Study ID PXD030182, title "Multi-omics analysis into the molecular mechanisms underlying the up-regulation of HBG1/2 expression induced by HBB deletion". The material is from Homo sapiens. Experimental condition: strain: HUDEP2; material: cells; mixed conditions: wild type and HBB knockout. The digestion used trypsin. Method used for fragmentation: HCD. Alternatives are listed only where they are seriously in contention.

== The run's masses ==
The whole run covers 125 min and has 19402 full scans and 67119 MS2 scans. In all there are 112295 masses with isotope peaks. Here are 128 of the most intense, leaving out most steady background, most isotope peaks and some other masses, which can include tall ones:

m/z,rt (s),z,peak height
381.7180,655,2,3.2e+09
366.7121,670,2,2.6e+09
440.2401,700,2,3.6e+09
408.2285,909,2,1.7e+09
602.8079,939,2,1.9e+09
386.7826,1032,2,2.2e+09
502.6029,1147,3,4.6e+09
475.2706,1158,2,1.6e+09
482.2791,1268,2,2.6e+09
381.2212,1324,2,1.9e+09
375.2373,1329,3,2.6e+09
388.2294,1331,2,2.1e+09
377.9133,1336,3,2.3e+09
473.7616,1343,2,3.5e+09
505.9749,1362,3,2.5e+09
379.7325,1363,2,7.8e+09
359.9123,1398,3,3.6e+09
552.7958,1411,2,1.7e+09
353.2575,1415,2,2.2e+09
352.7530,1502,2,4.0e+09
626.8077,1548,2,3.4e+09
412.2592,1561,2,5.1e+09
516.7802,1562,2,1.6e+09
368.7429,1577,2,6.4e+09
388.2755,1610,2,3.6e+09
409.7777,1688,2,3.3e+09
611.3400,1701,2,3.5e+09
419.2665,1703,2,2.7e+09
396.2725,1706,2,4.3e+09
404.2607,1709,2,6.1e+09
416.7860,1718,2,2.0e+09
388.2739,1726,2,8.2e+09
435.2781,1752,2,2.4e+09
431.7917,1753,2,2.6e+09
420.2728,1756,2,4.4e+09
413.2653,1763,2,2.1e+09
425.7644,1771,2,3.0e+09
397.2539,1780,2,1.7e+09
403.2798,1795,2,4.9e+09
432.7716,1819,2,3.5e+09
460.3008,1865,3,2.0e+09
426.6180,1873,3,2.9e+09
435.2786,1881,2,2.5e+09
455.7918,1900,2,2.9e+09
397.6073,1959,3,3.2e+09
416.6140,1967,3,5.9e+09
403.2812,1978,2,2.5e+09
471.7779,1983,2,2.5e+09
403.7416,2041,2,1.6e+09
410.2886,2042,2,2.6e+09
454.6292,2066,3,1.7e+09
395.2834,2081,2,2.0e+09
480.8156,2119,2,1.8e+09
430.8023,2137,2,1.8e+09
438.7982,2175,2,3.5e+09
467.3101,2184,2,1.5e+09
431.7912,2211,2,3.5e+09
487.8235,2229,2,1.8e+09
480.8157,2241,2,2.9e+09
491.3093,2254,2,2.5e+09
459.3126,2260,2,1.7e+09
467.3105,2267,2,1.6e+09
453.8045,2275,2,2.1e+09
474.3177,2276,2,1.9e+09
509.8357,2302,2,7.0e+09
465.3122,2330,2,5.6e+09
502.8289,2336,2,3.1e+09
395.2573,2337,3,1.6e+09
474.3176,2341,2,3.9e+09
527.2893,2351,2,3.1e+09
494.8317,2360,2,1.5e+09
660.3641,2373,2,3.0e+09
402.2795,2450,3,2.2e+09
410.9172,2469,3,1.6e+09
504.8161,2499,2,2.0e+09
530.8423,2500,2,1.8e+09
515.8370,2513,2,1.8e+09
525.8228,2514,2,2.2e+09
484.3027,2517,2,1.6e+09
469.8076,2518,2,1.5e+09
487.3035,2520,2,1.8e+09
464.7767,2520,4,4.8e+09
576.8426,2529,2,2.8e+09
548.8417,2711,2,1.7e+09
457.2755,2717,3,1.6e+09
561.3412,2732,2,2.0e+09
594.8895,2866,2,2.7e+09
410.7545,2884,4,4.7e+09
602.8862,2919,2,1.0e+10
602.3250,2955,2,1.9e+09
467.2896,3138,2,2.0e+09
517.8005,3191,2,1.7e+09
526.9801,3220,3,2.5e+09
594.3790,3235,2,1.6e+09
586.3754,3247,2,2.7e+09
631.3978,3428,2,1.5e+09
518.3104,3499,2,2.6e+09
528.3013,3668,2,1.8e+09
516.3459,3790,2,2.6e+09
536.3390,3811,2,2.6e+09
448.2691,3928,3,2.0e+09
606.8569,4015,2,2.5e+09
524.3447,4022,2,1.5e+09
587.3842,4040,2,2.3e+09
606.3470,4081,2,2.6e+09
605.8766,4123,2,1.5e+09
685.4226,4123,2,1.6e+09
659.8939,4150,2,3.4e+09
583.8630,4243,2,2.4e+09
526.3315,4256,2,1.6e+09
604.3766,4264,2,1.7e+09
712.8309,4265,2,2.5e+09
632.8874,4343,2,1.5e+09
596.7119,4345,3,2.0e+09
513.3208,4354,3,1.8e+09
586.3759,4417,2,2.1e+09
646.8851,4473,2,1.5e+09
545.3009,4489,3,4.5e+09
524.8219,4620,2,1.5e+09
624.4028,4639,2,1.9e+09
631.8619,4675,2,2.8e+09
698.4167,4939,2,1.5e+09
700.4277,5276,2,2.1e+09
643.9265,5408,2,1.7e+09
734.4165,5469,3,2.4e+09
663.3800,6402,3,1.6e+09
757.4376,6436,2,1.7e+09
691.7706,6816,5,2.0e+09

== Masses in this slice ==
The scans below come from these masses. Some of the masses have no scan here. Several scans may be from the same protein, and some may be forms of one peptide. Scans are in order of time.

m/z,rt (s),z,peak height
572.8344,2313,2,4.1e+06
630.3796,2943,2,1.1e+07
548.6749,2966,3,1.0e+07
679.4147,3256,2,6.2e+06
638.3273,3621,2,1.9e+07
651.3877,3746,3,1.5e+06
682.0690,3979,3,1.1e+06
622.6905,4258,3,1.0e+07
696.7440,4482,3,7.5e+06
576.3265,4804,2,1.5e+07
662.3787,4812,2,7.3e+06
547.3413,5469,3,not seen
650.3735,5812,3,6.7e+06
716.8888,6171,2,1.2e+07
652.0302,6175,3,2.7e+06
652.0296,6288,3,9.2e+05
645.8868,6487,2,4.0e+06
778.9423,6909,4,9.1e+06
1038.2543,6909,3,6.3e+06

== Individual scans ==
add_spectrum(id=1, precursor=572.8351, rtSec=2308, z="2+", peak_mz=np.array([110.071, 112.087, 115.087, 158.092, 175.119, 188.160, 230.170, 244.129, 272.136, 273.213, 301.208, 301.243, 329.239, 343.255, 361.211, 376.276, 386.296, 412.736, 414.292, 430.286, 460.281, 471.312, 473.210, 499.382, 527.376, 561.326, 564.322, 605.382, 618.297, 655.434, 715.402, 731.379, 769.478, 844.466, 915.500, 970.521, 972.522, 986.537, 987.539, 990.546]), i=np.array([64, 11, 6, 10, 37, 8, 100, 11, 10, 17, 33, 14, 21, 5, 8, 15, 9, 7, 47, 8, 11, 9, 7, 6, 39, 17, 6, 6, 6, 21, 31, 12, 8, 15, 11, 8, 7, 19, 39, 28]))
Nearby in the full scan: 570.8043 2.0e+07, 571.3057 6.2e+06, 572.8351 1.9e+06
Peak labels: 175.119 (y1 +R); 618.297 (y5); 731.379 (y6 +L); 844.466 (y7 +L); 301.208 (b1 +[TMT6plex]-A); 414.292 (b2 +L); 527.376 (b3 +L); 655.434 (b4 +Q); 769.478 (b5 +N); 158.092 (y1-NH3); 272.136 (y2-NH3); 473.210 (y4-NH3); 273.213 (a1); 386.296 (a2); 499.382 (a3); 564.322 (prec-NH3 2+); 112.087 (imm(R-NH3)); 230.170 (cleaved tag)
Putative peptide: [TMT6plex]-ALLQNSNR
Certainty: almost certain

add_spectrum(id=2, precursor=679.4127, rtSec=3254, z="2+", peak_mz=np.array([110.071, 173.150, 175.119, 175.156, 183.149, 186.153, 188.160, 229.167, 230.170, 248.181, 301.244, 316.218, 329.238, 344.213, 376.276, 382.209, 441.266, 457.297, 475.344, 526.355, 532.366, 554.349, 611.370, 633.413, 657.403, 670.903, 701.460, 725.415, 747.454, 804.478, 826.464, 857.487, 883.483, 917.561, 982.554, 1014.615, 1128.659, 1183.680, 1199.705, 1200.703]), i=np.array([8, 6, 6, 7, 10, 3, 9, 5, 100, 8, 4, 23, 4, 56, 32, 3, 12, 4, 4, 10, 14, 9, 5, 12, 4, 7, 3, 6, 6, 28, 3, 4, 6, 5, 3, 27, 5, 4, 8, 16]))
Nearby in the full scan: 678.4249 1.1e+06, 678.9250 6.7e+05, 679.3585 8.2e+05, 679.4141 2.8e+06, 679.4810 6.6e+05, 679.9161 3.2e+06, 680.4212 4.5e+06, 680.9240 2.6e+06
Peak labels: 376.276 (y1 +K[TMT6plex]); 475.344 (y2 +V); 532.366 (y3 +G); 633.413 (y4 +T); 747.454 (y5 +N); 804.478 (y6 +G); 917.561 (y7 +I); 1014.615 (y8 +P); 344.213 (b1 +[TMT6plex]-N); 441.266 (b2 +P); 554.349 (b3 +I); 611.370 (b4 +G); 725.415 (b5 +N); 826.464 (b6 +T); 883.483 (b7 +G); 982.554 (b8 +V); 316.218 (a1); 526.355 (a3); 670.903 (prec-NH3 2+); 382.209 (internal PIGN); 230.170 (cleaved tag)
Putative peptide: [TMT6plex]-NPIGNTGVK[TMT6plex]
Certainty: almost certain

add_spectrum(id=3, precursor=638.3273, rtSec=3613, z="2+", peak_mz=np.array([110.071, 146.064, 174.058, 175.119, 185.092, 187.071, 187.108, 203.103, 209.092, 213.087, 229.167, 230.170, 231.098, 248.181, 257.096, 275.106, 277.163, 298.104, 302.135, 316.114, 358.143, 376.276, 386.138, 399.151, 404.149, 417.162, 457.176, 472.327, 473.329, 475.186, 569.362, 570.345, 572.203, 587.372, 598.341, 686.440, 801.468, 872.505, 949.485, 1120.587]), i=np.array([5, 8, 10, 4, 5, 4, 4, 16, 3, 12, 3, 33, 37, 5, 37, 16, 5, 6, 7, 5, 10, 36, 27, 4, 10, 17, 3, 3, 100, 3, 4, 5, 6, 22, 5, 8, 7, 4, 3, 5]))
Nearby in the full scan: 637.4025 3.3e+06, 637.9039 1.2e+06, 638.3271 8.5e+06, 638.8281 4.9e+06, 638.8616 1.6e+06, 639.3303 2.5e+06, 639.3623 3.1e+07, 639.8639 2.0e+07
Peak labels: 376.276 (y1 +K[TMT6plex]); 473.329 (y2 +P); 587.372 (y3 +N); 686.440 (y4 +V); 801.468 (y5 +D); 872.505 (y6 +A); 174.058 (b1 +[Acetyl]-M); 275.106 (b2 +T); 404.149 (b3 +E); 475.186 (b4 +A); 569.362 (y3-H2O); 570.345 (y3-NH3); 257.096 (b2-H2O); 386.138 (b3-H2O); 457.176 (b4-H2O); 572.203 (b5-H2O); 146.064 (a1); 187.071 (internal AD); 203.103 (internal TE-CO); 213.087 (internal TE-H2O); 231.098 (internal TE); 298.104 (internal EAD-H2O); 302.135 (internal TEA); 316.114 (internal EAD); 417.162 (internal TEAD); 230.170 (cleaved tag)
Putative peptide: [Acetyl]-MTEADVNPK[TMT6plex]
Certainty: almost certain

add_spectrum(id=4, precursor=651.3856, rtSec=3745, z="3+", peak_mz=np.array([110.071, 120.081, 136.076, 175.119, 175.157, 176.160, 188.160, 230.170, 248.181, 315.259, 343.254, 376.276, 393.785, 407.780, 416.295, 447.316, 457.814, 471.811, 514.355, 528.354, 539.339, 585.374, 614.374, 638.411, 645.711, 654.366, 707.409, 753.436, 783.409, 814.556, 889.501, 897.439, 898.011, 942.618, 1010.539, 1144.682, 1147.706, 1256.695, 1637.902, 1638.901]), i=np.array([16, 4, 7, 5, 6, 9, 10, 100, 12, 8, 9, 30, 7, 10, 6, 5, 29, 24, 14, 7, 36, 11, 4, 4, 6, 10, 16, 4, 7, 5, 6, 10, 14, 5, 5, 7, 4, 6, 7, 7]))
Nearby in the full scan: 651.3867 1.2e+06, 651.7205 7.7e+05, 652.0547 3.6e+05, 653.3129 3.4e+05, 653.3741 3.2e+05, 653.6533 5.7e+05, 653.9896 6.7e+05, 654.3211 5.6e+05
Peak labels: 376.276 (y1 +K[TMT6plex]); 539.339 (y2 +Y); 654.366 (y3 +D); 783.409 (y4 +E); 1010.539 (y6 +LN); 343.254 (b1 +[TMT6plex]-L); 814.556 (b3 +K[TMT6plex]N); 407.780 (b3 2+); 942.618 (b4 +Q); 471.811 (b4 2+); 528.354 (b5 2+ +L); 585.374 (b6 2+ +N); 707.409 (b8 2+ +ED); 315.259 (a1); 645.711 (prec-NH3 3+); 136.076 (imm(Y)); 230.170 (cleaved tag)
Putative peptide: [TMT6plex]-LK[TMT6plex]NQLNEDYK[TMT6plex]
Certainty: almost certain

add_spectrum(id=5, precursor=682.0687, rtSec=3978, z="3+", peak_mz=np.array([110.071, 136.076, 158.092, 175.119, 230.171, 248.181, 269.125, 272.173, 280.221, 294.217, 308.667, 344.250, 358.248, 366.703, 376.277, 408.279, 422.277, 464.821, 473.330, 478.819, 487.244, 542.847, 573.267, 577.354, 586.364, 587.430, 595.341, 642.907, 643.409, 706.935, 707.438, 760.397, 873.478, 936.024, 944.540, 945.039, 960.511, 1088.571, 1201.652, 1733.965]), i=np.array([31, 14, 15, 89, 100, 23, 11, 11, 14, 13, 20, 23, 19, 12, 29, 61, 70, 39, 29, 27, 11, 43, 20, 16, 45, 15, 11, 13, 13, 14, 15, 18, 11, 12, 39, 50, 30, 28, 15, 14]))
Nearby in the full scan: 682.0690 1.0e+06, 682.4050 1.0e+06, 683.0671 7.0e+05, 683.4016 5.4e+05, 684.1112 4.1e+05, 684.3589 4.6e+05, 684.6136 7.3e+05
Peak labels: 175.119 (y1 +R); 760.397 (y6); 873.478 (y7 +I); 960.511 (y8 +S); 1088.571 (y9 +Q); 1201.652 (y10 +I); 587.430 (b1 +[TMT6plex]-K[TMT6plex]); 294.217 (b1 2+); 358.248 (b2 2+ +Q); 422.277 (b3 2+ +Q); 478.819 (b4 2+ +I); 542.847 (b5 2+ +Q); 586.364 (b6 2+ +S); 642.907 (b7 2+ +I); 706.935 (b8 2+ +Q); 158.092 (y1-NH3); 577.354 (b6-H2O 2+); 230.171 (cleaved tag); 643.409 (b7 2+ isotope); 707.438 (b8 2+ isotope)
Putative peptide: [TMT6plex]-K[TMT6plex]QQIQSIQQSIER
Certainty: almost certain

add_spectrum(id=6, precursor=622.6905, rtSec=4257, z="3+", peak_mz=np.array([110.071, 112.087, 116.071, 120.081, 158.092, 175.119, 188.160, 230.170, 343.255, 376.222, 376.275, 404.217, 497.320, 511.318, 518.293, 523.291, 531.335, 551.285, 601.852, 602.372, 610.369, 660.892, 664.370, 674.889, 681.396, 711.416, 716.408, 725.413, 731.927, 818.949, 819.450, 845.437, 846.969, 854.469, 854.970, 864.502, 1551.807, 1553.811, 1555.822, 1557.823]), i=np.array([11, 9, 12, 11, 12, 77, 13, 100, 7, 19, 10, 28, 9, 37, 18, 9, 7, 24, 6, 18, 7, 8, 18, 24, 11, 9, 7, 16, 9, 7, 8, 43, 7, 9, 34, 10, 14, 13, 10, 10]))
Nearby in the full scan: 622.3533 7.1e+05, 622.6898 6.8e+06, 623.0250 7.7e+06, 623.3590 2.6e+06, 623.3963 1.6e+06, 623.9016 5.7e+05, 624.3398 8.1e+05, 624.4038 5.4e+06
Peak labels: 175.119 (y1 +R); 518.293 (y4 +TLE); 845.437 (y7 +PTE); 601.852 (y8 2+ +K[+229.1629]); 731.927 (y10 2+ +FI); 404.217 (b1 +[+229.1629]-C[+71.0371]); 551.285 (b2 +F); 664.370 (b3 +I); 511.318 (b4 2+ +K[+229.1629]); 610.369 (b6 2+ +PT); 674.889 (b7 2+ +E); 725.413 (b8 2+ +T); 158.092 (y1-NH3); 716.408 (b8-H2O 2+); 376.222 (a1); 523.291 (a2); 112.087 (imm(R-NH3)); 120.081 (imm(F)); 230.170 (cleaved tag)
Putative peptide: [+229.1629]-C[+71.0371]FIK[+229.1629]PTETLER
Certainty: highly likely

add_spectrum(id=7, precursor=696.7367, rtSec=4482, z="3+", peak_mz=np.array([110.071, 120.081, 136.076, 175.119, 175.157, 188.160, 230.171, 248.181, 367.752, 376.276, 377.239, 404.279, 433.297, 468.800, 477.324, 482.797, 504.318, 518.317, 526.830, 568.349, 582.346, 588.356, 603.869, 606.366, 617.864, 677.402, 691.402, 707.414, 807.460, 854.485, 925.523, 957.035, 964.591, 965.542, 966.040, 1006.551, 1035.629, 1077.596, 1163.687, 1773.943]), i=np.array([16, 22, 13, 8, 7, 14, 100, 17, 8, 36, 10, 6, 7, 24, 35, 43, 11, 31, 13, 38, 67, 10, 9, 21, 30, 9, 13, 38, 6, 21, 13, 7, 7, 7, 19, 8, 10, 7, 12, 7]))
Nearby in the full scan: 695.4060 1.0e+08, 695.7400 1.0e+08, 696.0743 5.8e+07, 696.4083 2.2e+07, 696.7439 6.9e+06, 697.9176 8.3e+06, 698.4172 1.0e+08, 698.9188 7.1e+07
Peak labels: 376.276 (y1 +K[TMT6plex]); 477.324 (y2 +T); 606.366 (y3 +E); 707.414 (y4 +T); 854.485 (y5 +F); 925.523 (y6 +A); 377.239 (b1 +[TMT6plex]-F); 367.752 (b2 2+ +K[TMT6plex]); 964.591 (b4 +TE); 482.797 (b4 2+); 1035.629 (b5 +A); 518.317 (b5 2+); 1163.687 (b6 +Q); 582.346 (b6 2+); 617.864 (b7 2+ +A); 691.402 (b8 2+ +F); 588.356 (y3-H2O); 120.081 (imm(F)); 230.171 (cleaved tag)
Putative peptide: [TMT6plex]-FK[TMT6plex]TEAQAFTETK[TMT6plex]
Certainty: almost certain

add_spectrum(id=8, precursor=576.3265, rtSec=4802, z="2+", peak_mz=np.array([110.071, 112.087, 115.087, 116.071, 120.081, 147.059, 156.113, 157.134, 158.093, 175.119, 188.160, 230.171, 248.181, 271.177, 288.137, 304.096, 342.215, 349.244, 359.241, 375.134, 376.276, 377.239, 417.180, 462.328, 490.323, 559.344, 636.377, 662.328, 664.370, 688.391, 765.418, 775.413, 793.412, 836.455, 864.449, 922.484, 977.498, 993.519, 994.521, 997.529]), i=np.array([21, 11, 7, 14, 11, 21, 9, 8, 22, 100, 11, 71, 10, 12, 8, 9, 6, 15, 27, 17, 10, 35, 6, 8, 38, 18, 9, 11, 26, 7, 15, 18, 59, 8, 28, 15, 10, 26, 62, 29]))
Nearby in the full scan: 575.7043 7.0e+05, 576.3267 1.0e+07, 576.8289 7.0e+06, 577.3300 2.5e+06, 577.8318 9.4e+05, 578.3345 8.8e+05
Peak labels: 175.119 (y1 +R); 359.241 (y3 +AL); 662.328 (y5 +C[+71.0371]E); 775.413 (y6 +L); 377.239 (b1 +[+229.1629]-F); 490.323 (b2 +L); 664.370 (b3 +C[+71.0371]); 793.412 (b4 +E); 864.449 (b5 +A); 158.093 (y1-NH3); 271.177 (y2-NH3); 342.215 (y3-NH3); 349.244 (a1); 462.328 (a2); 636.377 (a3); 765.418 (a4); 836.455 (a5); 288.137 (internal LC[+71.0371]); 304.096 (internal C[+71.0371]E); 375.134 (internal C[+71.0371]EA); 417.180 (internal LC[+71.0371]E); 112.087 (imm(R-NH3)); 120.081 (imm(F)); 230.171 (cleaved tag)
Putative peptide: [+229.1629]-FLC[+71.0371]EALR
Certainty: highly likely

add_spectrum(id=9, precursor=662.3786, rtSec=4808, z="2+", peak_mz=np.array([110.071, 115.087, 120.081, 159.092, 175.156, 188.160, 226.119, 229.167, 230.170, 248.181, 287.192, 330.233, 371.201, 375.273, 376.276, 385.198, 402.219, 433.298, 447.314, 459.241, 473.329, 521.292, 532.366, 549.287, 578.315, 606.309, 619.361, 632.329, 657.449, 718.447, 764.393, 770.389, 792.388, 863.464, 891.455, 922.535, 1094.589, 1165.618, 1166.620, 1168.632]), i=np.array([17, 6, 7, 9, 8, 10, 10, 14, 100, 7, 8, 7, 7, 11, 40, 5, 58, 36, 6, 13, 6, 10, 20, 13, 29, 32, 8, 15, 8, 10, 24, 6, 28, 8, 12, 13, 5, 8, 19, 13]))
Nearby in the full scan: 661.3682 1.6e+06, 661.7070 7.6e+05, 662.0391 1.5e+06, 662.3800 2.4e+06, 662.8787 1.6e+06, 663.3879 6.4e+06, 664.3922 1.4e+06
Peak labels: 376.276 (y1 +K[TMT6plex]); 433.298 (y2 +G); 532.366 (y3 +V); 718.447 (y4 +W); 922.535 (y6 +GF); 287.192 (b1 +[TMT6plex]-G); 402.219 (b2 +D); 459.241 (b3 +G); 606.309 (b4 +F); 792.388 (b5 +W); 891.455 (b6 +V); 578.315 (a4); 764.393 (a5); 863.464 (a6); 120.081 (imm(F)); 159.092 (imm(W)); 230.170 (cleaved tag)
Putative peptide: [TMT6plex]-GDGFWVGK[TMT6plex]
Certainty: almost certain

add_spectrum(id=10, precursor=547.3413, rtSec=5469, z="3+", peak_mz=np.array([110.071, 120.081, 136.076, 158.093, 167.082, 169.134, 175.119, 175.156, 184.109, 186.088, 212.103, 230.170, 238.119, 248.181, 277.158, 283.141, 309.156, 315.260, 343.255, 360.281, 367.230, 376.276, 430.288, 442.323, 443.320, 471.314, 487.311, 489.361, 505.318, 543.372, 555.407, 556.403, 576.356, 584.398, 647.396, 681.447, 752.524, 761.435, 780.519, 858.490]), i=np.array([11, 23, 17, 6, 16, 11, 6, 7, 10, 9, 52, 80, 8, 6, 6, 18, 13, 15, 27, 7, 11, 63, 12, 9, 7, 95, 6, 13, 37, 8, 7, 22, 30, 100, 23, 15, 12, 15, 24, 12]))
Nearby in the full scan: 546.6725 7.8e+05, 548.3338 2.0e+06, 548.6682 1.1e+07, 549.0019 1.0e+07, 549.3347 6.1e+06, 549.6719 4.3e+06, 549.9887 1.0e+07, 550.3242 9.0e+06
Peak labels: 376.276 (y1 +K[TMT6plex]); 505.318 (y2 +E); 576.356 (y3 +A); 647.396 (y4 +A); 761.435 (y5 +N); 858.490 (y6 +P); 343.255 (b1 +[TMT6plex]-I); 471.314 (b2 +Q); 584.398 (b3 +L); 681.447 (b4 +P); 780.519 (b5 +V); 487.311 (y2-H2O); 315.260 (a1); 443.320 (a2); 556.403 (a3); 752.524 (a5); 158.093 (internal NA-CO); 184.109 (internal PN-CO); 186.088 (internal NA); 212.103 (internal PN); 283.141 (internal PNA); 230.170 (cleaved tag)
Putative peptide: [TMT6plex]-IQLPVPNAAEK[TMT6plex] picked at isotope +2
Certainty: almost certain

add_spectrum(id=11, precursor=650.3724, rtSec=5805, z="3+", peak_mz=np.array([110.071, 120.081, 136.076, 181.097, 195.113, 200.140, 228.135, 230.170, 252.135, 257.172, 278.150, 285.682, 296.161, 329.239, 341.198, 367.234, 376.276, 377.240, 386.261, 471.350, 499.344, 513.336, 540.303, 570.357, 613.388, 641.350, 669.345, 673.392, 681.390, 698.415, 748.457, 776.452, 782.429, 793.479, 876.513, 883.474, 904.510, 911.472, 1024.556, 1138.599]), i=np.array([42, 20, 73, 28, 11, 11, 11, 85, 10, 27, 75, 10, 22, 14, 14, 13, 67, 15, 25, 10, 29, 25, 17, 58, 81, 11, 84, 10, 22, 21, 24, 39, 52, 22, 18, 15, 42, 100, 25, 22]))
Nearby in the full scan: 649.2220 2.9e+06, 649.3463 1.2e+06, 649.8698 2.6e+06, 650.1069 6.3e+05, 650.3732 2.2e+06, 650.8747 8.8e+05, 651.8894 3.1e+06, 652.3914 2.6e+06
Peak labels: 376.276 (y1 +K[TMT6plex]); 513.336 (y2 +H); 257.172 (y2 2+); 570.357 (y3 +G); 285.682 (y3 2+); 698.415 (y4 +Q); 377.240 (b1 +[TMT6plex]-F); 540.303 (b2 +Y); 669.345 (b3 +E); 782.429 (b4 +L); 911.472 (b5 +E); 1024.556 (b6 +L); 1138.599 (b7 +N); 681.390 (y4-NH3); 341.198 (y4-NH3 2+); 641.350 (a3); 883.474 (a5); 200.140 (internal LN-CO); 228.135 (internal LN); 110.071 (imm(H)); 120.081 (imm(F)); 136.076 (imm(Y)); 230.170 (cleaved tag)
Putative peptide: [TMT6plex]-FYELELNIQGHK[TMT6plex]
Certainty: highly likely

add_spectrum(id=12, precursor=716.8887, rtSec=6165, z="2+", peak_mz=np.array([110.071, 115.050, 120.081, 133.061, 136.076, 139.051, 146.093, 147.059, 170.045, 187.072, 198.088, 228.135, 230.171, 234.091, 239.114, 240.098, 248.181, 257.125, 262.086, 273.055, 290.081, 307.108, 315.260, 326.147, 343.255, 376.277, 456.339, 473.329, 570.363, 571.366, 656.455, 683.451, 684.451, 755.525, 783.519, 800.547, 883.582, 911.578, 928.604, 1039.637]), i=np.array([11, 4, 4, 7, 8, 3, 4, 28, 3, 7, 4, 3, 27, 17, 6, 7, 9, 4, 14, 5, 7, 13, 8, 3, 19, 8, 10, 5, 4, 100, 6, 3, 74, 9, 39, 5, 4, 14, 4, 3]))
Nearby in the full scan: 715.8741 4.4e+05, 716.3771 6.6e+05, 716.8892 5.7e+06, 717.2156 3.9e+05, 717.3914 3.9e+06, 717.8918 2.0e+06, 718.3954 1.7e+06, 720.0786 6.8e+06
Peak labels: 133.061 (y1 +N); 307.108 (y2 +C[+71.0371]); 343.255 (b1 +[+229.1629]-L); 456.339 (b2 +L); 571.366 (b3 +D); 684.451 (b4 +L); 783.519 (b5 +V); 911.578 (b6 +Q); 1039.637 (b7 +Q); 115.050 (y1-H2O); 290.081 (y2-NH3); 315.260 (a1); 656.455 (a4); 755.525 (a5); 883.582 (a6); 228.135 (internal VQ); 234.091 (internal SC[+71.0371]-CO); 257.125 (internal QQ); 262.086 (internal SC[+71.0371]); 230.171 (cleaved tag)
Putative peptide: [+229.1629]-LLDLVQQSC[+71.0371]N
Certainty: highly likely

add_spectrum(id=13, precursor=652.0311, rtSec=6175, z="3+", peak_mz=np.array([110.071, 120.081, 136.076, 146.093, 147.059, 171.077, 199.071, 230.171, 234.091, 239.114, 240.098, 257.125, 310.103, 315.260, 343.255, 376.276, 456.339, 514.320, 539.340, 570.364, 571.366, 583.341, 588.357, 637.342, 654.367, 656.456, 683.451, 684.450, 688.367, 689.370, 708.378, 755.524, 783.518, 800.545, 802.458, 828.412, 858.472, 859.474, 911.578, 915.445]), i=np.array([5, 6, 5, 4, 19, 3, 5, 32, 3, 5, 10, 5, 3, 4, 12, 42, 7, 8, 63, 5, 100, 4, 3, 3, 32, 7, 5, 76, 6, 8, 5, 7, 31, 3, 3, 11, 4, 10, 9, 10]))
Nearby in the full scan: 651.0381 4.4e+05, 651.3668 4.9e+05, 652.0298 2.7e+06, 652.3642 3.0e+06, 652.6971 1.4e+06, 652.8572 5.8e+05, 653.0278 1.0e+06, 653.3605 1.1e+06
Against scan 12, this peptide measures about 521.31 Da heavier. Shared peaks include that scan's b1, b2, b3, b4, b5 and b6. Moved by the same mass: scan 12's y1 to 654.367 (y3 here), y2 to 828.412 (y4 here).
Peak labels: 376.276 (y1 +K[+229.1629]); 539.340 (y2 +Y); 654.367 (y3 +N[+0.9840]); 828.412 (y4 +C[+71.0371]); 915.445 (y5 +S); 343.255 (b1 +[+229.1629]-L); 456.339 (b2 +L); 571.366 (b3 +D); 684.450 (b4 +L); 783.518 (b5 +V); 911.578 (b6 +Q); 637.342 (y3-NH3); 315.260 (a1); 656.456 (a4); 755.524 (a5); 257.125 (internal QQ); 136.076 (imm(Y)); 230.171 (cleaved tag)
Putative peptide: [+229.1629]-LLDLVQQSC[+71.0371]N[+0.9840]YK[+229.1629]
Certainty: highly likely

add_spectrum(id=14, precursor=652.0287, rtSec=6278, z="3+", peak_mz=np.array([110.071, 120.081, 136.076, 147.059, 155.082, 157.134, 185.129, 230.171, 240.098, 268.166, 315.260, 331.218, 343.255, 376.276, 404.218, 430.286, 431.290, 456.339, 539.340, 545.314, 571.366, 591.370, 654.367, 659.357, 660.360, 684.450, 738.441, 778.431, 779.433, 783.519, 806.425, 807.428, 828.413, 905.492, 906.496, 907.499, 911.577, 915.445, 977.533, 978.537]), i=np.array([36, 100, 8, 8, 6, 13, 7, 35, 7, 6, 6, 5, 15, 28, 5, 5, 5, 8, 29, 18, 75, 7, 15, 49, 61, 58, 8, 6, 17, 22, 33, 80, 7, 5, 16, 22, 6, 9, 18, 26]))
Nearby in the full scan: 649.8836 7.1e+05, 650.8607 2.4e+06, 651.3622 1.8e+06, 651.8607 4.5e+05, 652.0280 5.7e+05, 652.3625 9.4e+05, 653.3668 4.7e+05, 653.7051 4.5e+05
The same precursor as scan 13, but 2 min later. Shared peaks include scan 13's b4, b5, b6, y1, y2, y3, y4 and y5.
Peak labels: 376.276 (y1 +K[+229.1629]); 539.340 (y2 +Y); 654.367 (y3 +N[+0.9840]); 828.413 (y4 +C[+71.0371]); 915.445 (y5 +S); 343.255 (b1 +[+229.1629]-L); 456.339 (b2 +L); 571.366 (b3 +D); 684.450 (b4 +L); 783.519 (b5 +V); 911.577 (b6 +Q); 315.260 (a1); 136.076 (imm(Y)); 230.171 (cleaved tag)
Putative peptide: [+229.1629]-LLDLVQQSC[+71.0371]N[+0.9840]YK[+229.1629]
Certainty: highly likely

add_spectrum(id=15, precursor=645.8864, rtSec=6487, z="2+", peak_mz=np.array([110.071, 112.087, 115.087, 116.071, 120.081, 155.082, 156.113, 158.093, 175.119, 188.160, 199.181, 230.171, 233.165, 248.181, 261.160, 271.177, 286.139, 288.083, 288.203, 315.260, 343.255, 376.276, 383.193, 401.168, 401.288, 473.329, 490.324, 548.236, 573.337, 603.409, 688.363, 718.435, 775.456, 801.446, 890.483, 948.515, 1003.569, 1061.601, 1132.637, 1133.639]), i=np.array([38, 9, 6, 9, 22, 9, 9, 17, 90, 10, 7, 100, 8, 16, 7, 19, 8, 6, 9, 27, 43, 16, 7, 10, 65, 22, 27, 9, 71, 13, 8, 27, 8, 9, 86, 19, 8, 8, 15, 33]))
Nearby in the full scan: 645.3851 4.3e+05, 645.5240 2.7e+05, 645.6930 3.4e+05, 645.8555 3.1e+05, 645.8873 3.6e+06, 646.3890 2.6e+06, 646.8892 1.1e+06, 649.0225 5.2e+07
Peak labels: 175.119 (y1 +R); 288.203 (y2 +L); 401.288 (y3 +I); 573.337 (y5 +GD); 688.363 (y6 +D); 801.446 (y7 +L); 948.515 (y8 +F); 343.255 (b1 +[TMT6plex]-L); 490.324 (b2 +F); 603.409 (b3 +L); 718.435 (b4 +D); 775.456 (b5 +G); 890.483 (b6 +D); 1003.569 (b7 +I); 158.093 (y1-NH3); 271.177 (y2-NH3); 315.260 (a1); 233.165 (internal FL-CO); 261.160 (internal FL); 286.139 (internal LDG); 288.083 (internal DGD); 401.168 (internal LDGD); 112.087 (imm(R-NH3)); 120.081 (imm(F)); 230.171 (cleaved tag)
Putative peptide: [TMT6plex]-LFLDGDILR
Certainty: almost certain

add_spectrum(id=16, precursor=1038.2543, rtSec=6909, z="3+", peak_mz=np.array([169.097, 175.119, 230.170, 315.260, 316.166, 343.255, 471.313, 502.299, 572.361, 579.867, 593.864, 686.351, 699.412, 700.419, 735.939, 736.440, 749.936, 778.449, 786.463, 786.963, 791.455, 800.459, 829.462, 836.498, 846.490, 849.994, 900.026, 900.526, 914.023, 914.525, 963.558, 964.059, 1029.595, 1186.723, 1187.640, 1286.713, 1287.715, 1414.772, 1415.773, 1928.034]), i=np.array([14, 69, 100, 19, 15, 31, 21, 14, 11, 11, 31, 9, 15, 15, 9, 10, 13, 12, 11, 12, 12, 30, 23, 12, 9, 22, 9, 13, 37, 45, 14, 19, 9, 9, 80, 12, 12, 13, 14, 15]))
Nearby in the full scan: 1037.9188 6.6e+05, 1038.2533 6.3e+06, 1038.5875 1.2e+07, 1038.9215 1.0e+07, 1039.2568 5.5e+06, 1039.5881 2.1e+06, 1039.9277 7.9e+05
Peak labels: 175.119 (y1 +R); 502.299 (y4 +LVD); 1187.640 (y10); 1286.713 (y11 +V); 1414.772 (y12 +Q); 343.255 (b1 +[TMT6plex]-L); 471.313 (b2 +Q); 572.361 (b3 +T); 700.419 (b4 +Q); 829.462 (b5 +E); 1186.723 (b6 +K[TMT6plex]); 593.864 (b6 2+); 699.412 (b8 2+ +PN); 749.936 (b9 2+ +T); 800.459 (b10 2+ +T); 849.994 (b11 2+ +V); 914.023 (b12 2+ +Q); 963.558 (b13 2+ +V); 791.455 (b10-H2O 2+); 315.260 (a1); 169.097 (internal PA); 316.166 (internal PAF); 686.351 (internal PAFLQE); 230.170 (cleaved tag); 914.525 (b12 2+ isotope); 964.059 (b13 2+ isotope); 1287.715 (y11 isotope); 1415.773 (y12 isotope)
Putative peptide: [TMT6plex]-LQTQEK[TMT6plex]PNTTVQVPAFLQELVDR
Certainty: almost certain

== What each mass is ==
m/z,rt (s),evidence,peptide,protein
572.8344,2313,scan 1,[TMT6plex]-ALLQNSNR,USP48
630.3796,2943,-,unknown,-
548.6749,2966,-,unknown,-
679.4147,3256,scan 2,[TMT6plex]-NPIGNTGVK[TMT6plex],NLRP2
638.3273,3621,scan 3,[Acetyl]-MTEADVNPK[TMT6plex],SNU13
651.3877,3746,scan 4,[TMT6plex]-LK[TMT6plex]NQLNEDYK[TMT6plex],USP48
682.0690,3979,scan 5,[TMT6plex]-K[TMT6plex]QQIQSIQQSIER,SNU13
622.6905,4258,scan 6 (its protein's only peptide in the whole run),[+229.1629]-C[+71.0371]FIK[+229.1629]PTETLER,CLEC16A (rests on one peptide)
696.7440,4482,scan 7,[TMT6plex]-FK[TMT6plex]TEAQAFTETK[TMT6plex],NLRP2
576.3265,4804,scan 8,[+229.1629]-FLC[+71.0371]EALR,NLRP2
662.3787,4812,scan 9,[TMT6plex]-GDGFWVGK[TMT6plex],a variant or close relative of USP48
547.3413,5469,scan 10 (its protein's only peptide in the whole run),[TMT6plex]-IQLPVPNAAEK[TMT6plex] picked at isotope +2,CLEC16A (rests on one peptide)
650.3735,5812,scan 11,[TMT6plex]-FYELELNIQGHK[TMT6plex],USP48
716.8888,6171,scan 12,[+229.1629]-LLDLVQQSC[+71.0371]N,SNU13
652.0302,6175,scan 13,[+229.1629]-LLDLVQQSC[+71.0371]N[+0.9840]YK[+229.1629],SNU13
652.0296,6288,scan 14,[+229.1629]-LLDLVQQSC[+71.0371]N[+0.9840]YK[+229.1629],SNU13
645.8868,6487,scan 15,[TMT6plex]-LFLDGDILR,NLRP2 (or a close relative)
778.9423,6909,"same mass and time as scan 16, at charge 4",[TMT6plex]-LQTQEK[TMT6plex]PNTTVQVPAFLQELVDR,USP48
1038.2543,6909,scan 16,[TMT6plex]-LQTQEK[TMT6plex]PNTTVQVPAFLQELVDR,USP48

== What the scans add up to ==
- Scans 1, 4, 9, 11 and 16: 5 peptides of Ubiquitin carboxyl-terminal hydrolase 48 (USP48, Q86UV5) or of its close relatives.
- Scans 2, 7, 8 and 15: 4 peptides of NACHT, LRR and PYD domains-containing protein 2 (NLRP2, Q9NX02). These scans cover residues 127-138, 482-490, 878-886 and 944-950 of its 1062 residues. 1 of the peptides could also come from a close relative.
- Scans 3, 5, 12, 13 and 14: 4 peptides of NHP2-like protein 1 (SNU13, P55769). These scans cover residues 1-9, 22-33 and 113-125 of its 128 residues.
- Scans 6 and 10: 2 peptides of Protein CLEC16A (CLEC16A, Q2KHT3). These scans cover residues 364-374 and 522-532 of its 1053 residues.